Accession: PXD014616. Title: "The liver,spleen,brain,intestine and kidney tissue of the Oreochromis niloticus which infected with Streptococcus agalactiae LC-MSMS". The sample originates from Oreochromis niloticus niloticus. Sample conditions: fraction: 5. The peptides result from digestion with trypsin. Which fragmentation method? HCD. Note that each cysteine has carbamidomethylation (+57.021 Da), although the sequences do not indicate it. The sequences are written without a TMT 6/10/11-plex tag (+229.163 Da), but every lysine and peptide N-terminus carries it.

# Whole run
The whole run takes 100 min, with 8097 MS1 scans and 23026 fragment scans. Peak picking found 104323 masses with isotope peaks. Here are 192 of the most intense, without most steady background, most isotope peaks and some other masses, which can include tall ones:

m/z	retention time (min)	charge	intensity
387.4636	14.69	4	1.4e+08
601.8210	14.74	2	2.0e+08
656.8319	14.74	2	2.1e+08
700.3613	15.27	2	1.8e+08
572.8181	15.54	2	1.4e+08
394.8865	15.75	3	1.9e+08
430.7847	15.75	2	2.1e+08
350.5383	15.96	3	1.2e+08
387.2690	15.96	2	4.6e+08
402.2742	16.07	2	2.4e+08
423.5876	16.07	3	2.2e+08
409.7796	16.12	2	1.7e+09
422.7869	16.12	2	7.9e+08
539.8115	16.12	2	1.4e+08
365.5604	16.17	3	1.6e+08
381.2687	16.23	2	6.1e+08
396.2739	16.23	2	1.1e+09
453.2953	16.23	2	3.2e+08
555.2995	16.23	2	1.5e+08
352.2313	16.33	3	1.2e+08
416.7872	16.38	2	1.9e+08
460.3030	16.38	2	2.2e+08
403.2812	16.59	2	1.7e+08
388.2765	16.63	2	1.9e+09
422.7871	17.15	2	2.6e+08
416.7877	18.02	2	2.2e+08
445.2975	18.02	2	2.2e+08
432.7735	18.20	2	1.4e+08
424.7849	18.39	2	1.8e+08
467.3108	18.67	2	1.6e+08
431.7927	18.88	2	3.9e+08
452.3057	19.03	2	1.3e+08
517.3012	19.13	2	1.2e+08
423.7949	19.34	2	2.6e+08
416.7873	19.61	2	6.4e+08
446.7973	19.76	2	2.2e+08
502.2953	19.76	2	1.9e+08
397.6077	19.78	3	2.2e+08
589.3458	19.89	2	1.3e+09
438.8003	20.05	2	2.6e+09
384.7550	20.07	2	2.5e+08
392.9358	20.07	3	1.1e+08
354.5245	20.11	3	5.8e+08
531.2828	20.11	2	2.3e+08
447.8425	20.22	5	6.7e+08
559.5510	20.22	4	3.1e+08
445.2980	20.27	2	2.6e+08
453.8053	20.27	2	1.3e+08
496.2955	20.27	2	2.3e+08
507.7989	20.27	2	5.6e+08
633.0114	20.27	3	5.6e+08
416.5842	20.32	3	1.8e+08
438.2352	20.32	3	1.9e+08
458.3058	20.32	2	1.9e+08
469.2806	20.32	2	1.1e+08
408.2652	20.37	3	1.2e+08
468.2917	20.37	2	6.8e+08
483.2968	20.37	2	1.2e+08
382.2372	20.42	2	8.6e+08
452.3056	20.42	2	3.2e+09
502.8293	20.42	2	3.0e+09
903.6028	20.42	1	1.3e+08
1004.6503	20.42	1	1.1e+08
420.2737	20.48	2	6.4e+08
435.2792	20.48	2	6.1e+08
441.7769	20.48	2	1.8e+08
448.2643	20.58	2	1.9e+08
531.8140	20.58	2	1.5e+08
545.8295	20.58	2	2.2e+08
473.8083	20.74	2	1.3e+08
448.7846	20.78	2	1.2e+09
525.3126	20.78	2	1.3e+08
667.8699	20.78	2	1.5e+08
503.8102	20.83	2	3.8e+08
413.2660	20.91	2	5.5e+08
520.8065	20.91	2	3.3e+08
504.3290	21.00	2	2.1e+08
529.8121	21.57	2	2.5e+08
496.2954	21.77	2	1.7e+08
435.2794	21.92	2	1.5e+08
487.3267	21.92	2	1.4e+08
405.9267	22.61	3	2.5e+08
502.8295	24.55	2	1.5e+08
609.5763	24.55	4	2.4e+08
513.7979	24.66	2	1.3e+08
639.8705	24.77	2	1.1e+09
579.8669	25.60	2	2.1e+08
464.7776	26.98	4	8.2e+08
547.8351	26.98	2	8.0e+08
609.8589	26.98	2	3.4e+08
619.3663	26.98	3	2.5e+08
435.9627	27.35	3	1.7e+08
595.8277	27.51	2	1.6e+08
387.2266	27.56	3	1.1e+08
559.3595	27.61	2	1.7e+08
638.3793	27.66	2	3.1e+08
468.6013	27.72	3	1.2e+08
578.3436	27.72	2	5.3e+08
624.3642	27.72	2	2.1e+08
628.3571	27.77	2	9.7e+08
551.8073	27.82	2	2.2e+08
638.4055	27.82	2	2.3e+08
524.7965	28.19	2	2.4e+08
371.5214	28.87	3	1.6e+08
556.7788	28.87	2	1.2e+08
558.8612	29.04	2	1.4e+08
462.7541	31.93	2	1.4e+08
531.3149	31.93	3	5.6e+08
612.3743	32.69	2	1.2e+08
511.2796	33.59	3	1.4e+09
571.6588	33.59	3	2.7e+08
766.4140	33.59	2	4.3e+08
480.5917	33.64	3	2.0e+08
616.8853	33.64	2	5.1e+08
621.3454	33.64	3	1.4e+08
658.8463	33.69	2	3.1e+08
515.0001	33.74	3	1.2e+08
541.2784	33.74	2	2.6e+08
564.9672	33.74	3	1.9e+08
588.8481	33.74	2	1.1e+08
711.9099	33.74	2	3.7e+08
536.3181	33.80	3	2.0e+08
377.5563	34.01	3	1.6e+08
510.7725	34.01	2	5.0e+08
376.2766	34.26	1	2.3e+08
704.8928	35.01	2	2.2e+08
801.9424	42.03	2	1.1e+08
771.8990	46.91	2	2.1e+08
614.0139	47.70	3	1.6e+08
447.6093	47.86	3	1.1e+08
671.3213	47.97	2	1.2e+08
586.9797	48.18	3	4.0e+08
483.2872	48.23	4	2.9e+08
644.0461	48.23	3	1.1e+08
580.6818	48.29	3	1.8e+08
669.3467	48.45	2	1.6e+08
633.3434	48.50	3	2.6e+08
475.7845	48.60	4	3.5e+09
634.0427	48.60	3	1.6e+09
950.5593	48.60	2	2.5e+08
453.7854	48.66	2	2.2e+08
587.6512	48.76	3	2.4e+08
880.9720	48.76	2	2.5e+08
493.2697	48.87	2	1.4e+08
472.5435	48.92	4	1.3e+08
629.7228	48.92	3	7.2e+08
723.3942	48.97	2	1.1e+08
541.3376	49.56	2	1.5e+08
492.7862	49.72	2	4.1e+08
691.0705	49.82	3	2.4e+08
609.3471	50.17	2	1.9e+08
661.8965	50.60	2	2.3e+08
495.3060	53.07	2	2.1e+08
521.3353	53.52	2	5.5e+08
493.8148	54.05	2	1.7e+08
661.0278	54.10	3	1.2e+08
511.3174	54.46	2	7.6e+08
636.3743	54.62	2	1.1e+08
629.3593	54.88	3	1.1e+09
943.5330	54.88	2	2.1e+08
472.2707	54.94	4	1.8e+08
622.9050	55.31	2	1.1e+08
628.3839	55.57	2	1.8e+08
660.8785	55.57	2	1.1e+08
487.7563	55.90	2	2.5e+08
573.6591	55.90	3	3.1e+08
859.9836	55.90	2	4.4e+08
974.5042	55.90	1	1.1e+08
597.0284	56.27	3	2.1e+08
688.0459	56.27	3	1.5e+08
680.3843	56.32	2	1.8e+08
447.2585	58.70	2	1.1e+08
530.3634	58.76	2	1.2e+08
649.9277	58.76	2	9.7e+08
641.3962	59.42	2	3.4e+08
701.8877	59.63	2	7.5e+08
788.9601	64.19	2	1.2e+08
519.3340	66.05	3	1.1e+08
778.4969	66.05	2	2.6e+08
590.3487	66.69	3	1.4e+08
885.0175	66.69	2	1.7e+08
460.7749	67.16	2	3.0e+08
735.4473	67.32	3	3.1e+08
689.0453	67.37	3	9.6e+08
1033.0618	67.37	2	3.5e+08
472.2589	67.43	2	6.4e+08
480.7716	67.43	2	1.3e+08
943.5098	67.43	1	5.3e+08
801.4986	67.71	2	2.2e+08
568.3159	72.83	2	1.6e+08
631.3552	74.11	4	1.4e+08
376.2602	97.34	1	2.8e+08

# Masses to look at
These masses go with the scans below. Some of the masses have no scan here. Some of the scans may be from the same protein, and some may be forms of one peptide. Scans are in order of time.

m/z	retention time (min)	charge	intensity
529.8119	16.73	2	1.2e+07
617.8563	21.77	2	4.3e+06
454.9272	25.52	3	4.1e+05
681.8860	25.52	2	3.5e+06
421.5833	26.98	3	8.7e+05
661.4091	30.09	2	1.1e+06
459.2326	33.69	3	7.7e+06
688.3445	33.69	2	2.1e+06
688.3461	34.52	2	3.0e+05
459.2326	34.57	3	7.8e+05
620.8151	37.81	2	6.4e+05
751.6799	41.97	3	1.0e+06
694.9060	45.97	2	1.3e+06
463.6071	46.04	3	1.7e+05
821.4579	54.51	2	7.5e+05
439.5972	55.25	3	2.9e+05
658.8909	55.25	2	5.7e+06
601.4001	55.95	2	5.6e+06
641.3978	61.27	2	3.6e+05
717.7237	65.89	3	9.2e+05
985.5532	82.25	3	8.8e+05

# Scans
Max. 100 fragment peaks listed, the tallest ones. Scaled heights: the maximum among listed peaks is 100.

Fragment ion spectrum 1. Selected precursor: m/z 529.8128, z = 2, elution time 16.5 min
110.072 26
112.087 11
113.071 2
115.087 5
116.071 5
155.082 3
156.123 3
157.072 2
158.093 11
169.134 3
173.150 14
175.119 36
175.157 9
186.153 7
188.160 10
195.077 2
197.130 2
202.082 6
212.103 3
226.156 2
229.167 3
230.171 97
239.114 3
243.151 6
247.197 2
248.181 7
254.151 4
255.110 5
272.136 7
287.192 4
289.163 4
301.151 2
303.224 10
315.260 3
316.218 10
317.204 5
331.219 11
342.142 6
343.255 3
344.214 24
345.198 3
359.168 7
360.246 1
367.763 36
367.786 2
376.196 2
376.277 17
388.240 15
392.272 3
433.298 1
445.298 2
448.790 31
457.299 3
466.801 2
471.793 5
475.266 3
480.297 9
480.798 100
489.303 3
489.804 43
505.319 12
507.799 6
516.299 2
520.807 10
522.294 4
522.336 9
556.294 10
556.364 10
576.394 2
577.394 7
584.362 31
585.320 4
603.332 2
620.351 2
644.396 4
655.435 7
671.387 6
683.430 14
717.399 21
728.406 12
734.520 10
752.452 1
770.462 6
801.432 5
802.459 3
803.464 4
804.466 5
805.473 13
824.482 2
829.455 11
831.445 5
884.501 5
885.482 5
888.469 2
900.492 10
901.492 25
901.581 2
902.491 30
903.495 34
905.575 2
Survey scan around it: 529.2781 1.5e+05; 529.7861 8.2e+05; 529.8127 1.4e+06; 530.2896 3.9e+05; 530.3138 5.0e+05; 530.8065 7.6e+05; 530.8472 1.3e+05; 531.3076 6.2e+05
Fragment ions:
  175.119 y1
  289.163 y2
  376.196 y3
  475.266 y4
  671.387 y6
  728.406 y7
  331.219 b1
  388.240 b2
  584.362 b4
  683.430 b5
  770.462 b6
  884.501 b7
  158.093 y1-17
  272.136 y2-17
  359.168 y3-17
  752.452 b6-18
  303.224 a1
  360.246 a2
  457.299 a3
  556.364 a4
  655.435 a5
  520.807 parent-18^2
  112.087 immonium R-17
  230.171 intact tag
Sequences that fit:
#1 TGPVVSNR (confidence 0.99)

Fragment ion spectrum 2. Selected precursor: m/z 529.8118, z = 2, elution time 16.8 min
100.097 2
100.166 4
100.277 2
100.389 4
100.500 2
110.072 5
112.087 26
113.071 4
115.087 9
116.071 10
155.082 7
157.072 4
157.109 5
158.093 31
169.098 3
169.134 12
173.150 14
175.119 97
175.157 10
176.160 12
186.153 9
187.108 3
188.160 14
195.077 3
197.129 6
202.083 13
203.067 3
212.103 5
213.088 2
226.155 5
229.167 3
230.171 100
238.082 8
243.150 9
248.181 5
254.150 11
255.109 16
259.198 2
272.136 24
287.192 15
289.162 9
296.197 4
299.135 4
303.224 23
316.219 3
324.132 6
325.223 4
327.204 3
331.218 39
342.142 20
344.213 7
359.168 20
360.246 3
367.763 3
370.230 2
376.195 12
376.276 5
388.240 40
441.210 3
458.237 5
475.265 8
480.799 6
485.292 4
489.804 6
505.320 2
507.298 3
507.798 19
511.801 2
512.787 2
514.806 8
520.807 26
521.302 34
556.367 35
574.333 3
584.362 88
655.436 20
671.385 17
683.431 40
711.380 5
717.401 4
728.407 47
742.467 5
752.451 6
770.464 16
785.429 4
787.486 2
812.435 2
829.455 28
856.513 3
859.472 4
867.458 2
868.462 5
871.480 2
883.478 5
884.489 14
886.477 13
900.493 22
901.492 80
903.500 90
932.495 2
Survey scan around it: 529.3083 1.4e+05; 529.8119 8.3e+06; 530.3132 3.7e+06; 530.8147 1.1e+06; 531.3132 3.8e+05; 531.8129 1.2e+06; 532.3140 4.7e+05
The same precursor as scan 1 and at about the same time. The peaks in common include that scan's b5, b6, y1, y2, y3, y4, y6 and y7.
Fragment ions:
  175.119 y1
  289.162 y2
  376.195 y3
  475.265 y4
  574.333 y5
  671.385 y6
  728.407 y7
  331.218 b1
  388.240 b2
  485.292 b3
  584.362 b4
  683.431 b5
  770.464 b6
  157.109 y1-18
  158.093 y1-17
  272.136 y2-17
  359.168 y3-17
  458.237 y4-17
  711.380 y7-17
  370.230 b2-18
  752.451 b6-18
  303.224 a1
  360.246 a2
  556.367 a4
  655.436 a5
  742.467 a6
  520.807 parent-18^2
  521.302 parent-17^2
  155.082 int(GP)
  169.098 int(VS-18)
  169.134 int(PV-28)
  187.108 int(VS)
  197.129 int(PV)
  202.083 int(SN)
  254.150 int(GPV)
  296.197 int(PVV)
  112.087 immonium R-17
  230.171 intact tag
Sequences that fit:
#1 TGPVVSNR (confidence 0.99)

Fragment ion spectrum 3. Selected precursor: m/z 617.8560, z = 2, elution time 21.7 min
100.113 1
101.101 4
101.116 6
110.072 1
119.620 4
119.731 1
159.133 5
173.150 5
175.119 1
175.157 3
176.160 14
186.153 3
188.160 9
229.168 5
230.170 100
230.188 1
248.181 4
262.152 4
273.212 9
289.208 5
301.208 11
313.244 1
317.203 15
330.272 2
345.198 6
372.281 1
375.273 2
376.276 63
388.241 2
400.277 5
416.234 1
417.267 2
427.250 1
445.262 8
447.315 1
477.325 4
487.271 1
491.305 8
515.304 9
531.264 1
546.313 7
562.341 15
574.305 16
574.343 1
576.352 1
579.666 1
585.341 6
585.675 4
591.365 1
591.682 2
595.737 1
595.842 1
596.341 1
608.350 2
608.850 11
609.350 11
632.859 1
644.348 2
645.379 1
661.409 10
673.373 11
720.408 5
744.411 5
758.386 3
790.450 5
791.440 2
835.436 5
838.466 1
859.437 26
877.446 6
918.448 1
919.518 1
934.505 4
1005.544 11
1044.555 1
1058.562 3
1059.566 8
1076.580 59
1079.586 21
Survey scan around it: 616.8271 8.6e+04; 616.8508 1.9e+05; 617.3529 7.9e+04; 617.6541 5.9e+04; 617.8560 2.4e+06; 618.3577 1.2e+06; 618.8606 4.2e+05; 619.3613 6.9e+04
Fragment ions:
  376.276 y1
  477.325 y2
  591.365 y3
  720.408 y4
  835.436 y5
  934.505 y6
  301.208 b1
  400.277 b2
  515.304 b3
  644.348 b4
  758.386 b5
  859.437 b6
  574.343 y3-17
  273.212 a1
  372.281 a2
  608.850 parent-18^2
  609.350 parent-17^2
  230.170 intact tag
Sequences that fit:
#1 AVDENTK (confidence 0.99)

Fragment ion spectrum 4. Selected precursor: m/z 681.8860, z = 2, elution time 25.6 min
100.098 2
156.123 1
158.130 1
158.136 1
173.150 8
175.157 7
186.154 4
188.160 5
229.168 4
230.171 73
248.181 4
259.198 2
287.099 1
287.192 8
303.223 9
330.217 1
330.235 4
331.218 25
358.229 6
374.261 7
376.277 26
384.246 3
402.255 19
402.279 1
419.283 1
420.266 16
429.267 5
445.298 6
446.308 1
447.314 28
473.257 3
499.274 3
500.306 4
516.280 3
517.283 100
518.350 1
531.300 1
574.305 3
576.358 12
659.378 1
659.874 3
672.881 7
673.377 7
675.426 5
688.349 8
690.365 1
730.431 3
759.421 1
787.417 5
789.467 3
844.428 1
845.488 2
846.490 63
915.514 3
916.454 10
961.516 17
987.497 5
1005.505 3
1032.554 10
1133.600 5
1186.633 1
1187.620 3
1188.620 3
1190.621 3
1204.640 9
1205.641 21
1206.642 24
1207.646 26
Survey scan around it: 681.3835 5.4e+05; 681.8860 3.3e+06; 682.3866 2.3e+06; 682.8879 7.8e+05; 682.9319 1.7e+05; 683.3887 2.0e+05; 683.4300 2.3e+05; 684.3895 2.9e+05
Fragment ions:
  376.277 y1
  447.314 y2
  576.358 y3
  675.426 y4
  789.467 y5
  846.490 y6
  961.516 y7
  1032.554 y8
  331.218 b1
  402.255 b2
  517.283 b3
  574.305 b4
  688.349 b5
  787.417 b6
  916.454 b7
  987.497 b8
  384.246 b2-18
  499.274 b3-18
  303.223 a1
  374.261 a2
  759.421 a6
  672.881 parent-18^2
  673.377 parent-17^2
  287.099 int(N[+0.9840]GN)
  230.171 intact tag
Sequences that fit:
#1 TAN[+0.9840]GNVEAK (confidence 0.99)

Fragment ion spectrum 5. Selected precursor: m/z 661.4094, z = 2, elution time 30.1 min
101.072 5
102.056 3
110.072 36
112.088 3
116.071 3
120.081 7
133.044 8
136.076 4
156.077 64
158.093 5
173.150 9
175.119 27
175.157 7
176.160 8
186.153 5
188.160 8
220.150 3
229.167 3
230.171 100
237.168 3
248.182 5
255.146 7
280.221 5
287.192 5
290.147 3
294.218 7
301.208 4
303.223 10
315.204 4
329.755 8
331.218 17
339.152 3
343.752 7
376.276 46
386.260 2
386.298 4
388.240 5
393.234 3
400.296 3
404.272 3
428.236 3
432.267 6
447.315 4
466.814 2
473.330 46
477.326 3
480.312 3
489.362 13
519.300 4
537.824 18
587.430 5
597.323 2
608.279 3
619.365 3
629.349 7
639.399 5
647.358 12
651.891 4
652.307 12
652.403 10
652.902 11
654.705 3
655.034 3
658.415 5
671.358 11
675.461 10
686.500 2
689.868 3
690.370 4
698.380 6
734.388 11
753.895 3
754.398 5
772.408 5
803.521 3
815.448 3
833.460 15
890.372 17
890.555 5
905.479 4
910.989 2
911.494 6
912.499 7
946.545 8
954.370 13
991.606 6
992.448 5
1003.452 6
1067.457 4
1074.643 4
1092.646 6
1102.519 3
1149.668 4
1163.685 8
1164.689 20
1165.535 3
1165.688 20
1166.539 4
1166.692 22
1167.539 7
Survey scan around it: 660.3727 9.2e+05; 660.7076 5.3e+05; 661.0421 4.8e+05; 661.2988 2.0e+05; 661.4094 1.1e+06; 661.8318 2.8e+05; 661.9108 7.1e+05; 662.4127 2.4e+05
Fragment ions:
  376.276 y1
  489.362 y2
  675.461 y4
  803.521 y5
  890.555 y6
  991.606 y7
  331.218 b1
  432.267 b2
  519.300 b3
  647.358 b4
  734.388 b5
  833.460 b6
  946.545 b7
  629.349 b4-18
  815.448 b6-18
  303.223 a1
  404.272 a2
  619.365 a4
  652.403 parent-18^2
  652.902 parent-17^2
  101.072 immonium Q
  230.171 intact tag
Sequences that fit:
#1 TTSQSVIK (confidence 0.99)
Probably mixed in: TGPADTFNDR (2+, m/z 661.83): y1 175.119, y2 290.147, b2 388.240, y5 652.307, b5 671.358, b6 772.408, y9 992.448

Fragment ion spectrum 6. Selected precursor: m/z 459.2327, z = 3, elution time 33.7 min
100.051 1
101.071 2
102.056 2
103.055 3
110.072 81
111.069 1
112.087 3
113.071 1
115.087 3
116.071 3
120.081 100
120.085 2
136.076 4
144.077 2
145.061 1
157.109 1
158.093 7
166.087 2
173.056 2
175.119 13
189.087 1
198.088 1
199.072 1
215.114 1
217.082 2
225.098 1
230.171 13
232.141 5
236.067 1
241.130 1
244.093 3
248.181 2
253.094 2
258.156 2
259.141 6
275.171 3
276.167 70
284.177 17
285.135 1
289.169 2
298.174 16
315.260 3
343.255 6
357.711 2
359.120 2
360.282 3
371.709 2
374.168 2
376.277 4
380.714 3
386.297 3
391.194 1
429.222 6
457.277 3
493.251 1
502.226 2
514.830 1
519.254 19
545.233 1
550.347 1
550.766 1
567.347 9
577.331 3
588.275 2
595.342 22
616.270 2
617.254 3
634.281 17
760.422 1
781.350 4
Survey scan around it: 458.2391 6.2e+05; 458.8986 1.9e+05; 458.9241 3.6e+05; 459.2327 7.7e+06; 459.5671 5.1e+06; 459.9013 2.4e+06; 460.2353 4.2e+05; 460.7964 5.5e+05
Fragment ions:
  175.119 y1
  276.167 y2
  391.194 y3
  519.254 y5
  634.281 y6
  781.350 y7
  343.255 b1
  595.342 b3
  298.174 b3^2
  371.709 b4^2
  429.222 b5^2
  493.251 b7^2
  550.766 b8^2
  157.109 y1-18
  158.093 y1-17
  258.156 y2-18
  259.141 y2-17
  374.168 y3-17
  502.226 y5-17
  616.270 y6-18
  617.254 y6-17
  577.331 b3-18
  289.169 b3-18^2
  315.260 a1
  567.347 a3
  145.061 int(N[+0.9840]G-28)
  173.056 int(N[+0.9840]G)
  189.087 int(DT-28)
  199.072 int(DT-18)
  217.082 int(DT)
  225.098 int(DH-28)
  244.093 int(N[+0.9840]GA)
  253.094 int(DH)
  285.135 int(HF)
  359.120 int(N[+0.9840]GAD)
  110.072 immonium H
  112.087 immonium R-17
  120.081 immonium F
  230.171 intact tag
Sequences that fit:
#1 LDHFN[+0.9840]GADTR (confidence 0.99)

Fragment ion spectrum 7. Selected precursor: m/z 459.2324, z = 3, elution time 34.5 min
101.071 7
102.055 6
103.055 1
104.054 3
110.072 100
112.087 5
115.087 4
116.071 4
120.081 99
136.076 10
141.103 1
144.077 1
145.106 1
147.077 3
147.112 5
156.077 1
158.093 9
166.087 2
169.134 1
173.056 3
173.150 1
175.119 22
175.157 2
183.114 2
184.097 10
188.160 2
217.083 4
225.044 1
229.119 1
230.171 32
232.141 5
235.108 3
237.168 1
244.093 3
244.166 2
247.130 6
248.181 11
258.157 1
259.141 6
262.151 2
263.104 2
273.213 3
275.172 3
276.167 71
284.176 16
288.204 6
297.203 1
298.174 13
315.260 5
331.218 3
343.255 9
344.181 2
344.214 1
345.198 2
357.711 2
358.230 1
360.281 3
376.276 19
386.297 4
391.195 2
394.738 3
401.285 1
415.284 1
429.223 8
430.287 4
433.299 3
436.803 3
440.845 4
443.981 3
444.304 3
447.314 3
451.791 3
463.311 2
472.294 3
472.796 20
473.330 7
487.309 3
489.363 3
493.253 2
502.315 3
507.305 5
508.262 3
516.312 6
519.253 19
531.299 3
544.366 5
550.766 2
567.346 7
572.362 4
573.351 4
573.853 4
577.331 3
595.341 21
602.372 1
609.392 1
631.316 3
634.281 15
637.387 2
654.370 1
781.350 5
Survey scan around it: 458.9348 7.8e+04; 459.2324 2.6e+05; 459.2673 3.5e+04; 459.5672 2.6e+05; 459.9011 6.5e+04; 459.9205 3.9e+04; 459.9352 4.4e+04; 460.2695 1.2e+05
The same precursor as scan 6. The peaks in common include that scan's b7^2, b8^2, y1, y2, y3, y5, y6 and y7.
Fragment ions:
  175.119 y1
  276.167 y2
  391.195 y3
  519.253 y5
  634.281 y6
  781.350 y7
  343.255 b1
  595.341 b3
  298.174 b3^2
  429.223 b5^2
  493.253 b7^2
  550.766 b8^2
  158.093 y1-17
  258.157 y2-18
  259.141 y2-17
  577.331 b3-18
  315.260 a1
  430.287 a2
  567.346 a3
  173.056 int(N[+0.9840]G)
  217.083 int(DT)
  235.108 int(FN[+0.9840]-28)
  244.093 int(N[+0.9840]GA)
  263.104 int(FN[+0.9840])
  110.072 immonium H
  112.087 immonium R-17
  120.081 immonium F
  230.171 intact tag
Sequences that fit:
#1 LDHFN[+0.9840]GADTR (confidence 0.99)

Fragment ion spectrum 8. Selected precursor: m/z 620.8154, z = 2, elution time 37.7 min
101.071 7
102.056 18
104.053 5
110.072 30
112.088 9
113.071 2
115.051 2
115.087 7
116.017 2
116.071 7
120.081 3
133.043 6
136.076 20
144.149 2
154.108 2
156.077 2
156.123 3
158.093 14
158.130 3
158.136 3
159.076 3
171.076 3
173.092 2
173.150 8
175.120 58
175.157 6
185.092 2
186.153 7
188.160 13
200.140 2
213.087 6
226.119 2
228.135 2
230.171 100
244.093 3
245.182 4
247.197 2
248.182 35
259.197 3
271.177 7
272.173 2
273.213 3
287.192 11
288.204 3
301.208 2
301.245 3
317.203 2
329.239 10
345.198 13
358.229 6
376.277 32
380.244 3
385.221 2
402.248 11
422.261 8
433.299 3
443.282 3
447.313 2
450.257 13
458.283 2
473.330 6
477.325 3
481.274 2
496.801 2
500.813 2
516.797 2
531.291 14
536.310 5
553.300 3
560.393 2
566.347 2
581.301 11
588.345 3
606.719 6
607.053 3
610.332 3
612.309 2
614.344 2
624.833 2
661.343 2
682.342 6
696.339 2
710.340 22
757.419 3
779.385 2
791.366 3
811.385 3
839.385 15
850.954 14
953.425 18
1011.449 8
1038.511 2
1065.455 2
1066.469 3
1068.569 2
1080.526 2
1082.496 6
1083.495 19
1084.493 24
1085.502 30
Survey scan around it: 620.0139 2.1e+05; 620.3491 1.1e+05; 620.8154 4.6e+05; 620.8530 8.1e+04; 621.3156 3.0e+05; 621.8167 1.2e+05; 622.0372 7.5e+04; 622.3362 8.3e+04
Fragment ions:
  175.120 y1
  288.204 y2
  402.248 y3
  531.291 y4
  287.192 b1
  450.257 b2
  581.301 b3
  710.340 b4
  839.385 b5
  953.425 b6
  158.093 y1-17
  271.177 y2-17
  385.221 y3-17
  259.197 a1
  422.261 a2
  553.300 a3
  682.342 a4
  811.385 a5
  102.056 immonium E
  104.053 immonium M
  112.088 immonium R-17
  136.076 immonium Y
  230.171 intact tag
Sequences that fit:
#1 GYMEENIR (confidence 0.99)

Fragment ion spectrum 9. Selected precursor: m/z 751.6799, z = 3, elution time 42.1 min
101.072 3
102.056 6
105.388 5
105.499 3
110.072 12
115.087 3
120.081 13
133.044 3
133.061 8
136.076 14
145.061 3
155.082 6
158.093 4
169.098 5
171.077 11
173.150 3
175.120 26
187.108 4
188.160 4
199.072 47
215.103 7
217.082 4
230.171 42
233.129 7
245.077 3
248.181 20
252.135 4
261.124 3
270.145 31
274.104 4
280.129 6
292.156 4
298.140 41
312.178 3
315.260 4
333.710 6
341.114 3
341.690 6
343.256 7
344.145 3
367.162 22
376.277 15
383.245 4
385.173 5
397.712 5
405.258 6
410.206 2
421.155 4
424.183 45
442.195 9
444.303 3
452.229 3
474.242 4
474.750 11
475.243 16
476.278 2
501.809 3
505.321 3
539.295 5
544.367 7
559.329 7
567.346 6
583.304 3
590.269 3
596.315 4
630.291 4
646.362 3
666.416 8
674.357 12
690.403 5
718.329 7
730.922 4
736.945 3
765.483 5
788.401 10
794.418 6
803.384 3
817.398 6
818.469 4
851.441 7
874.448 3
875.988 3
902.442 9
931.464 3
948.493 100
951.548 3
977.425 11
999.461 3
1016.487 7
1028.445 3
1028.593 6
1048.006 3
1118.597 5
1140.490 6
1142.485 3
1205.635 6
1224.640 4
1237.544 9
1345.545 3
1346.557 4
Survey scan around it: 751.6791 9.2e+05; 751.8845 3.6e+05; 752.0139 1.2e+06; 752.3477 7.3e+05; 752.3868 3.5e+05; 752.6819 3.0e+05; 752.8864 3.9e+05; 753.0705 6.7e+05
Fragment ions: none
Sequences that fit: no peptide assigned

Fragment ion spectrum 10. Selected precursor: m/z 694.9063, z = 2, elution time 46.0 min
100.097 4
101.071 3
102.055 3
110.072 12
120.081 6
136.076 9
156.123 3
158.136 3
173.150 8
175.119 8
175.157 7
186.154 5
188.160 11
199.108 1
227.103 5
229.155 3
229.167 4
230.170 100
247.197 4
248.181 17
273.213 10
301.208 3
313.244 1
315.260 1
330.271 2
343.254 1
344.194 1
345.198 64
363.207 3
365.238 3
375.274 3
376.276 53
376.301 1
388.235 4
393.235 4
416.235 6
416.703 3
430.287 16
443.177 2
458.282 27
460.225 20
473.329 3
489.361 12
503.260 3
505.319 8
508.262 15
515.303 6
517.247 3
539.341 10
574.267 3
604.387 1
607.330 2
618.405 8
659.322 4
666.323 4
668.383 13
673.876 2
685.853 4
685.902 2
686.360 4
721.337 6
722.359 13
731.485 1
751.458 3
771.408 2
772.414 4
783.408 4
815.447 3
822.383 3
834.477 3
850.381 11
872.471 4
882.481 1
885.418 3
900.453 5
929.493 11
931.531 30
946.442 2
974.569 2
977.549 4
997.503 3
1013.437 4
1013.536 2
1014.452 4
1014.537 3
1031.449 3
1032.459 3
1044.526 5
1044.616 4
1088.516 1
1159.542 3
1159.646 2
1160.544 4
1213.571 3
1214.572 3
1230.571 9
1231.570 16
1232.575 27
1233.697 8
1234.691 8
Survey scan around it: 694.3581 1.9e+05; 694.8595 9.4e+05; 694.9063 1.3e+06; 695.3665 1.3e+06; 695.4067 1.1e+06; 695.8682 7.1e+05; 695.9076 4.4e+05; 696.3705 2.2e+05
Fragment ions:
  376.276 y1
  489.361 y2
  618.405 y3
  834.477 y5
  931.531 y6
  1044.616 y7
  345.198 b1
  458.282 b2
  771.408 b5
  900.453 b6
  1013.536 b7
  430.287 a2
  685.902 parent-18^2
  443.177 int(PSEE)
  102.055 immonium E
  230.170 intact tag
  1014.537 b7+i
Sequences that fit:
#1 DIPSEEIK (confidence 0.98)
Probably mixed in: DDGGFEYK (2+, m/z 694.86): b2 460.225, b3 517.247, y2 539.341, b4 574.267, y3 668.383, b5 721.337, y4 815.447, b6 850.381, y5 872.471, y6 929.493, b7 1013.437, y7 1044.526

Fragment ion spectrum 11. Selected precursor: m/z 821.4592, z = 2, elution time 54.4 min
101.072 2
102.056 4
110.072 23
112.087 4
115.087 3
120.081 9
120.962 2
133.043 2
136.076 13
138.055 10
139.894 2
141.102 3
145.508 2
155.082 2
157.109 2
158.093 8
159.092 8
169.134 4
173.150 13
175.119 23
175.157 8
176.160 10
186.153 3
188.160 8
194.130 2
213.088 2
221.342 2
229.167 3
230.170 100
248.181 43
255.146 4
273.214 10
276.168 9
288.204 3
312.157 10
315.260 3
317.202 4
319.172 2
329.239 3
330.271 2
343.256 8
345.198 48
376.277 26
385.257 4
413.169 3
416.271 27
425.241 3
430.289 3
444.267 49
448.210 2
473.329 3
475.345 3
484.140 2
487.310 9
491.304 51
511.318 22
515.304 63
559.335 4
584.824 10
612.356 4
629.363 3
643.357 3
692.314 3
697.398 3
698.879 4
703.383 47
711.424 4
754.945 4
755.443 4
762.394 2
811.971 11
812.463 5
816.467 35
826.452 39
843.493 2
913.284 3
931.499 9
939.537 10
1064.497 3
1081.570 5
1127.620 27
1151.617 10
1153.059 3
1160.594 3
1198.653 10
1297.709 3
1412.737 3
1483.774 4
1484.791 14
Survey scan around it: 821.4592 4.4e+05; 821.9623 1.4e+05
Fragment ions:
  491.304 y2
  703.383 y4
  816.467 y5
  931.499 y6
  1127.620 y8
  1198.653 y9
  345.198 b1
  444.267 b2
  515.304 b3
  612.356 b4
  711.424 b5
  826.452 b6
  939.537 b7
  1151.617 b9
  754.945 b10^2
  317.202 a1
  416.271 a2
  487.310 a3
  812.463 parent-18^2
  213.088 int(PD)
  312.157 int(PVD)
  425.241 int(PVDL)
  230.170 intact tag
  755.443 b10^2+i
Sequences that fit:
#1 DVAPVDLPDKD (confidence 0.99)

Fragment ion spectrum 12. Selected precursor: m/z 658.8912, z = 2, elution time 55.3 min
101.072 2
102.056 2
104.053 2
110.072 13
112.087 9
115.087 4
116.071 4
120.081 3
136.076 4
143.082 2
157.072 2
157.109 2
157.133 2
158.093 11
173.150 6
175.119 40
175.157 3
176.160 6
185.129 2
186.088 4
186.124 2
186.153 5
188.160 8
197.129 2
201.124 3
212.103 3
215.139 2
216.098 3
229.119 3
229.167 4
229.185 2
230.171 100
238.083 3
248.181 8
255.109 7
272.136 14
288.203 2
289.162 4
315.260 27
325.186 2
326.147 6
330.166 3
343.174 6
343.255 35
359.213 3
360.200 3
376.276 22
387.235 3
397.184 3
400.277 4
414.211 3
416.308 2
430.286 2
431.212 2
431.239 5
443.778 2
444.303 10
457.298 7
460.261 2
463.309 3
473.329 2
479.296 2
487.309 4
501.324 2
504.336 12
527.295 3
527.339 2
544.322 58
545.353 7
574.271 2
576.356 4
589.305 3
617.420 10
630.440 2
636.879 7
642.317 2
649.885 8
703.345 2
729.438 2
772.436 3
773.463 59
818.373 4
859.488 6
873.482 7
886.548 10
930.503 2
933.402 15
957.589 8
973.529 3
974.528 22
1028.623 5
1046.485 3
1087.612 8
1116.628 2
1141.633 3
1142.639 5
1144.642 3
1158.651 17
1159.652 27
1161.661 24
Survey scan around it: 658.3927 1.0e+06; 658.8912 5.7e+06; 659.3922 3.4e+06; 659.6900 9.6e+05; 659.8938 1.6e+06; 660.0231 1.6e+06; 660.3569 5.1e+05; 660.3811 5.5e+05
Fragment ions:
  175.119 y1
  289.162 y2
  360.200 y3
  431.239 y4
  544.322 y5
  772.436 y7
  873.482 y8
  974.528 y9
  343.255 b1
  444.303 b2
  545.353 b3
  773.463 b5
  886.548 b6
  957.589 b7
  1028.623 b8
  157.109 y1-18
  158.093 y1-17
  272.136 y2-17
  343.174 y3-17
  414.211 y4-17
  527.295 y5-17
  642.317 y6-17
  527.339 b3-18
  315.260 a1
  416.308 a2
  649.885 parent-18^2
  115.087 int(AA-28)
  143.082 int(AA)
  157.133 int(IA-28)
  185.129 int(IA)
  186.088 int(AN)
  197.129 int(TL-18)
  201.124 int(LD-28)
  215.139 int(TL)
  229.119 int(LD)
  330.166 int(TLD)
  431.212 int(TTLD)
  112.087 immonium R-17
  230.171 intact tag
Sequences that fit:
#1 LTTLDIAANR (confidence 0.99)
Probably mixed in: ETENDDLTNVIQK (3+, m/z 659.69): y1 376.276, b2 460.261, y2 504.336, b3 589.305, y3 617.420, b4 703.345, b5 818.373, b6 933.402, b7 1046.485

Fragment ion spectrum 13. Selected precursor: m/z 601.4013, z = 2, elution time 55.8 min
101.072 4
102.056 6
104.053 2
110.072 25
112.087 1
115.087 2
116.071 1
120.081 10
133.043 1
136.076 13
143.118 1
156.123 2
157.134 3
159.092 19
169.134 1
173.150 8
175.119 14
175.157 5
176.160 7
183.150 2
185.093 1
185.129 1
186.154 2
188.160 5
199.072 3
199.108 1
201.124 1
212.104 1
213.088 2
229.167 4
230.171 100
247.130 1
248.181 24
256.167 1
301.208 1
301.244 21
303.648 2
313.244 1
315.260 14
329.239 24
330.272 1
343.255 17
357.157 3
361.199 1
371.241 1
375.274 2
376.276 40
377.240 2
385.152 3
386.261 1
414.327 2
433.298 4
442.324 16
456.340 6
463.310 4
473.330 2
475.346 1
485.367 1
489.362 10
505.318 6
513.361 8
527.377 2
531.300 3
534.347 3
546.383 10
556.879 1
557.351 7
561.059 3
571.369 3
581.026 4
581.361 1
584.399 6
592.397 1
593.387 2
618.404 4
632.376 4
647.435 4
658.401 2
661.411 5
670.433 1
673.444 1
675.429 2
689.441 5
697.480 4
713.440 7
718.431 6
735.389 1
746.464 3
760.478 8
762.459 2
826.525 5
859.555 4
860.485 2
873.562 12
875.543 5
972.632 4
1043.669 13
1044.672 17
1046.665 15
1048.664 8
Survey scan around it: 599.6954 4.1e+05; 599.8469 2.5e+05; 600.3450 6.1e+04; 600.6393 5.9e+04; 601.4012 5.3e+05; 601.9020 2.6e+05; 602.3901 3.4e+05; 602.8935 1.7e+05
Fragment ions:
  376.276 y1
  505.318 y2
  618.404 y3
  689.441 y4
  760.478 y5
  873.562 y6
  329.239 b1
  442.324 b2
  513.361 b3
  584.399 b4
  697.480 b5
  826.525 b6
  301.244 a1
  414.327 a2
  485.367 a3
  592.397 parent-18^2
  256.167 int(LAA)
  102.056 immonium E
  230.171 intact tag
Sequences that fit:
#1 VLAAIEK (confidence 0.98)

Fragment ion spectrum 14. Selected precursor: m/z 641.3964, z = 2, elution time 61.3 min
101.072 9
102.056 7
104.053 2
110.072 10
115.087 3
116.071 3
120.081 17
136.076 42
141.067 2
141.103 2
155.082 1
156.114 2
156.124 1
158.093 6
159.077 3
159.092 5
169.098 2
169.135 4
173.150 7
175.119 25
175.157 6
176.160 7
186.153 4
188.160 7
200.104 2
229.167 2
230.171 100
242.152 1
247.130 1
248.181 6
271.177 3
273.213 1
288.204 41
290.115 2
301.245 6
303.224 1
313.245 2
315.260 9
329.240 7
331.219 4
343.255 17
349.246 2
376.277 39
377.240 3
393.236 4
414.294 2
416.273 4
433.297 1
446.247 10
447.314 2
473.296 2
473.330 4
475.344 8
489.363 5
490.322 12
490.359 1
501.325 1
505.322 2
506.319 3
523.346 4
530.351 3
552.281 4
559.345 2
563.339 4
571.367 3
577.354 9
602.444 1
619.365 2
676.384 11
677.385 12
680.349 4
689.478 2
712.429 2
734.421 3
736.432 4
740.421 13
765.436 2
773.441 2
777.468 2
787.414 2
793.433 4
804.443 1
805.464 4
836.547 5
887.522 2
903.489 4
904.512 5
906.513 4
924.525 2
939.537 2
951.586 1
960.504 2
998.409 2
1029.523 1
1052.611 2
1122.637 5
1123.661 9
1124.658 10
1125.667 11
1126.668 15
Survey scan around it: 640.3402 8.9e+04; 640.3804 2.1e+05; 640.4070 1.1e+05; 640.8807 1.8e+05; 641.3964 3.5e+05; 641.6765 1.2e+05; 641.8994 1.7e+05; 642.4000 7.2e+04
Fragment ions:
  376.277 y1
  489.363 y2
  602.444 y3
  689.478 y4
  836.547 y5
  951.586 y6
  331.219 b1
  446.247 b2
  680.349 b4
  793.433 b5
  906.513 b6
  303.224 a1
  765.436 a5
  120.081 immonium F
  230.171 intact tag
Sequences that fit:
#1 TDFSLIK (confidence 0.85)

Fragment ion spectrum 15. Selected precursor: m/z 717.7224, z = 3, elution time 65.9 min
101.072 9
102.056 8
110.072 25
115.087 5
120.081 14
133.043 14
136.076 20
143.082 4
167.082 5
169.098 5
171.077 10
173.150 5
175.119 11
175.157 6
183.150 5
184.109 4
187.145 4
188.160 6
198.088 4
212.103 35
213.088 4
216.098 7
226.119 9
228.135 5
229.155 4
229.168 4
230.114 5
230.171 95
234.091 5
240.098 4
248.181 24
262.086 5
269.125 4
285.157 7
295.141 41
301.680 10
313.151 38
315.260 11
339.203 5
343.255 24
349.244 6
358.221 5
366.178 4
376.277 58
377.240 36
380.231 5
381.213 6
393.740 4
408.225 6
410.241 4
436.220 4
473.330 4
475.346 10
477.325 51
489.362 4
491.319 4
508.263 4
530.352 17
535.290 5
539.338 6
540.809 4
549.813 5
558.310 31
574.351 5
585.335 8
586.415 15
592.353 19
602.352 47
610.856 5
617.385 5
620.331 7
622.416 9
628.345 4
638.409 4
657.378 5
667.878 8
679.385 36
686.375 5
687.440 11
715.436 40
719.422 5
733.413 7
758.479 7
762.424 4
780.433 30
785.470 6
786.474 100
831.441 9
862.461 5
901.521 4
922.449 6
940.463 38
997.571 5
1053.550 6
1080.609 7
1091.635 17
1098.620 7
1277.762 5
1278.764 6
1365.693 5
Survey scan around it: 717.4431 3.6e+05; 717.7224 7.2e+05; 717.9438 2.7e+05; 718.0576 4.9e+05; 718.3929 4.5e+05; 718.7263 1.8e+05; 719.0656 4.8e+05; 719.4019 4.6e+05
Fragment ions:
  376.277 y1
  477.325 y2
  592.353 y3
  679.385 y4
  780.433 y5
  940.463 y6
  1053.550 y7
  1365.693 y10
  377.240 b1
  602.352 b3
  715.436 b4
  786.474 b5
  997.571 b7
  1098.620 b8
  762.424 y5-18
  922.449 y6-18
  1080.609 b8-18
  349.244 a1
  574.351 a3
  687.440 a4
  758.479 a5
  295.141 int(PNT-18)
  313.151 int(PNT)
  339.203 int(PQI)
  410.241 int(PQIA)
  101.072 immonium Q
  120.081 immonium F
  133.043 immonium C(cam)
  230.171 intact tag
Sequences that fit:
#1 FPQIAPNTLCTSDTK (confidence 0.99)

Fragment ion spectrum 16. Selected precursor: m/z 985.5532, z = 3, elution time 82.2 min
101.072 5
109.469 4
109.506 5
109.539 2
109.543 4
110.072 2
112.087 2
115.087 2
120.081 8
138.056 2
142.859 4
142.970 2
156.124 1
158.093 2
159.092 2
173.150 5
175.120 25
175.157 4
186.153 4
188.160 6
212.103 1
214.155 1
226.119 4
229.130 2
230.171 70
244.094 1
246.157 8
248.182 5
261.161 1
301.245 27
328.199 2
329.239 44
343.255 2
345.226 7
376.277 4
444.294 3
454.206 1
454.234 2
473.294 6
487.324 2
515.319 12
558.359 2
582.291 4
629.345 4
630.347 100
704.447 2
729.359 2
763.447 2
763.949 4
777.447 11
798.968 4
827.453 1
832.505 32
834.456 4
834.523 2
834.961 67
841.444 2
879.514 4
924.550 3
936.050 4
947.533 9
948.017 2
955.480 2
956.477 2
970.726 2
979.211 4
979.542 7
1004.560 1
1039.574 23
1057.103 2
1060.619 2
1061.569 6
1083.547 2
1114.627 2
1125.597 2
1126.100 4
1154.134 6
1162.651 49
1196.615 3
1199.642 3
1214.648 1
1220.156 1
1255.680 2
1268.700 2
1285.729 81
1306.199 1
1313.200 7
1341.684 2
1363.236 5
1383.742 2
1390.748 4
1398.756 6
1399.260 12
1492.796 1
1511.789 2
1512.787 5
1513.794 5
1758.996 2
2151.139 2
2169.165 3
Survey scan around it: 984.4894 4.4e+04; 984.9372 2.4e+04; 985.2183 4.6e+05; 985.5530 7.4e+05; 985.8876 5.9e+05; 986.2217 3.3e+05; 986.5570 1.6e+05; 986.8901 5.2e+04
Fragment ions:
  175.120 y1
  246.157 y2
  345.226 y3
  444.294 y4
  704.447 y6
  832.505 y7
  947.533 y8
  1060.619 y9
  1285.729 y11
  879.514 y13^2
  936.050 y14^2
  1057.103 y16^2
  1162.651 y18^2
  1220.156 y19^2
  1313.200 y20^2
  329.239 b1
  515.319 b2
  630.347 b3
  841.444 b5
  955.480 b6
  1083.547 b7
  777.447 b9^2
  834.961 b10^2
  1061.569 b14^2
  1125.597 b15^2
  1255.680 b17^2
  158.093 y1-17
  229.130 y2-17
  328.199 y3-17
  1268.700 y11-17
  1383.742 y12-17
  1154.134 y18-17^2
  301.245 a1
  487.324 a2
  979.211 parent-18^3
  979.542 parent-17^3
  212.103 int(PN)
  226.119 int(PQ)
  244.094 int(DQ)
  261.161 int(FL)
  454.206 int(PNNQ)
  454.234 int(DPQI)
  473.294 int(KD)
  582.291 int(PQIDQ)
  729.359 int(PQIDQF)
  924.550 int(PNNQLK)
  101.072 immonium Q
  112.087 immonium R-17
  120.081 immonium F
  159.092 immonium W
  230.171 intact tag
  956.477 b6+i
  1126.100 b15^2+i
Sequences that fit:
#1 VWDPNNQLKDPQIDQFLVVAR as its M+1 isotope (confidence 0.99)

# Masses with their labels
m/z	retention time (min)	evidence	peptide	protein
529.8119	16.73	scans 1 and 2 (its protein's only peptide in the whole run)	TGPVVSNR	Uncharacterized protein (A0A669B9P9) (rests on one peptide)
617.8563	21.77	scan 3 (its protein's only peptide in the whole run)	AVDENTK	CPE (rests on one peptide)
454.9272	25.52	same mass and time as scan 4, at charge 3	TAN[+0.9840]GNVEAK	MTA2
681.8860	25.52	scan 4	TAN[+0.9840]GNVEAK	MTA2
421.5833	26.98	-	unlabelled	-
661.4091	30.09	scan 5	TTSQSVIK	MTA2
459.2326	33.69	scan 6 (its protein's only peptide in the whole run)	LDHFN[+0.9840]GADTR	prss59 (rests on one peptide)
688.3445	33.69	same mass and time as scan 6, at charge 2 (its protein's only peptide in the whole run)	LDHFN[+0.9840]GADTR	prss59 (rests on one peptide)
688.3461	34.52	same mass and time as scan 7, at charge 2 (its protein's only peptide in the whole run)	LDHFN[+0.9840]GADTR	prss59 (rests on one peptide)
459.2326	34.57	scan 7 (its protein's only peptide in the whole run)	LDHFN[+0.9840]GADTR	prss59 (rests on one peptide)
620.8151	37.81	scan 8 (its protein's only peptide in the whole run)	GYMEENIR	ITGB4 (rests on one peptide)
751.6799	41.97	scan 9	unlabelled	-
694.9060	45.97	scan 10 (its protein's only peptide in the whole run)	DIPSEEIK	THOC1 (rests on one peptide)
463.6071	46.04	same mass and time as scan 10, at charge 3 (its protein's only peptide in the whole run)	DIPSEEIK	THOC1 (rests on one peptide)
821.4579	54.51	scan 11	DVAPVDLPDKD	Tryptase-2 (I3JG73)
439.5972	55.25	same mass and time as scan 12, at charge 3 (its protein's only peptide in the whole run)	LTTLDIAANR	ppp1r7 (rests on one peptide)
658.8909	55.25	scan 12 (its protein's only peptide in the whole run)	LTTLDIAANR	ppp1r7 (rests on one peptide)
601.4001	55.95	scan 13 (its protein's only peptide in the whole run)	VLAAIEK	bcl7bb (rests on one peptide)
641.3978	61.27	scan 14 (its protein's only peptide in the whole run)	TDFSLIK	USP15 (rests on one peptide)
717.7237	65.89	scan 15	FPQIAPNTLCTSDTK	Tryptase-2 (I3JG73)
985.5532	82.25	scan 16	VWDPNNQLKDPQIDQFLVVAR as its M+1 isotope	MTA2

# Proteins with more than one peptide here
- Scans 4, 5 and 16: 3 peptides of Metastasis associated 1 family, member 2 (MTA2, A0A669B820). These scans cover residues 37-45, 182-202 and 588-595 of its 667 residues.
- Scans 11 and 15: 2 peptides of Tryptase-2 (LOC100712464, I3JG73). These scans cover residues 139-149 and 195-209 of its 274 residues.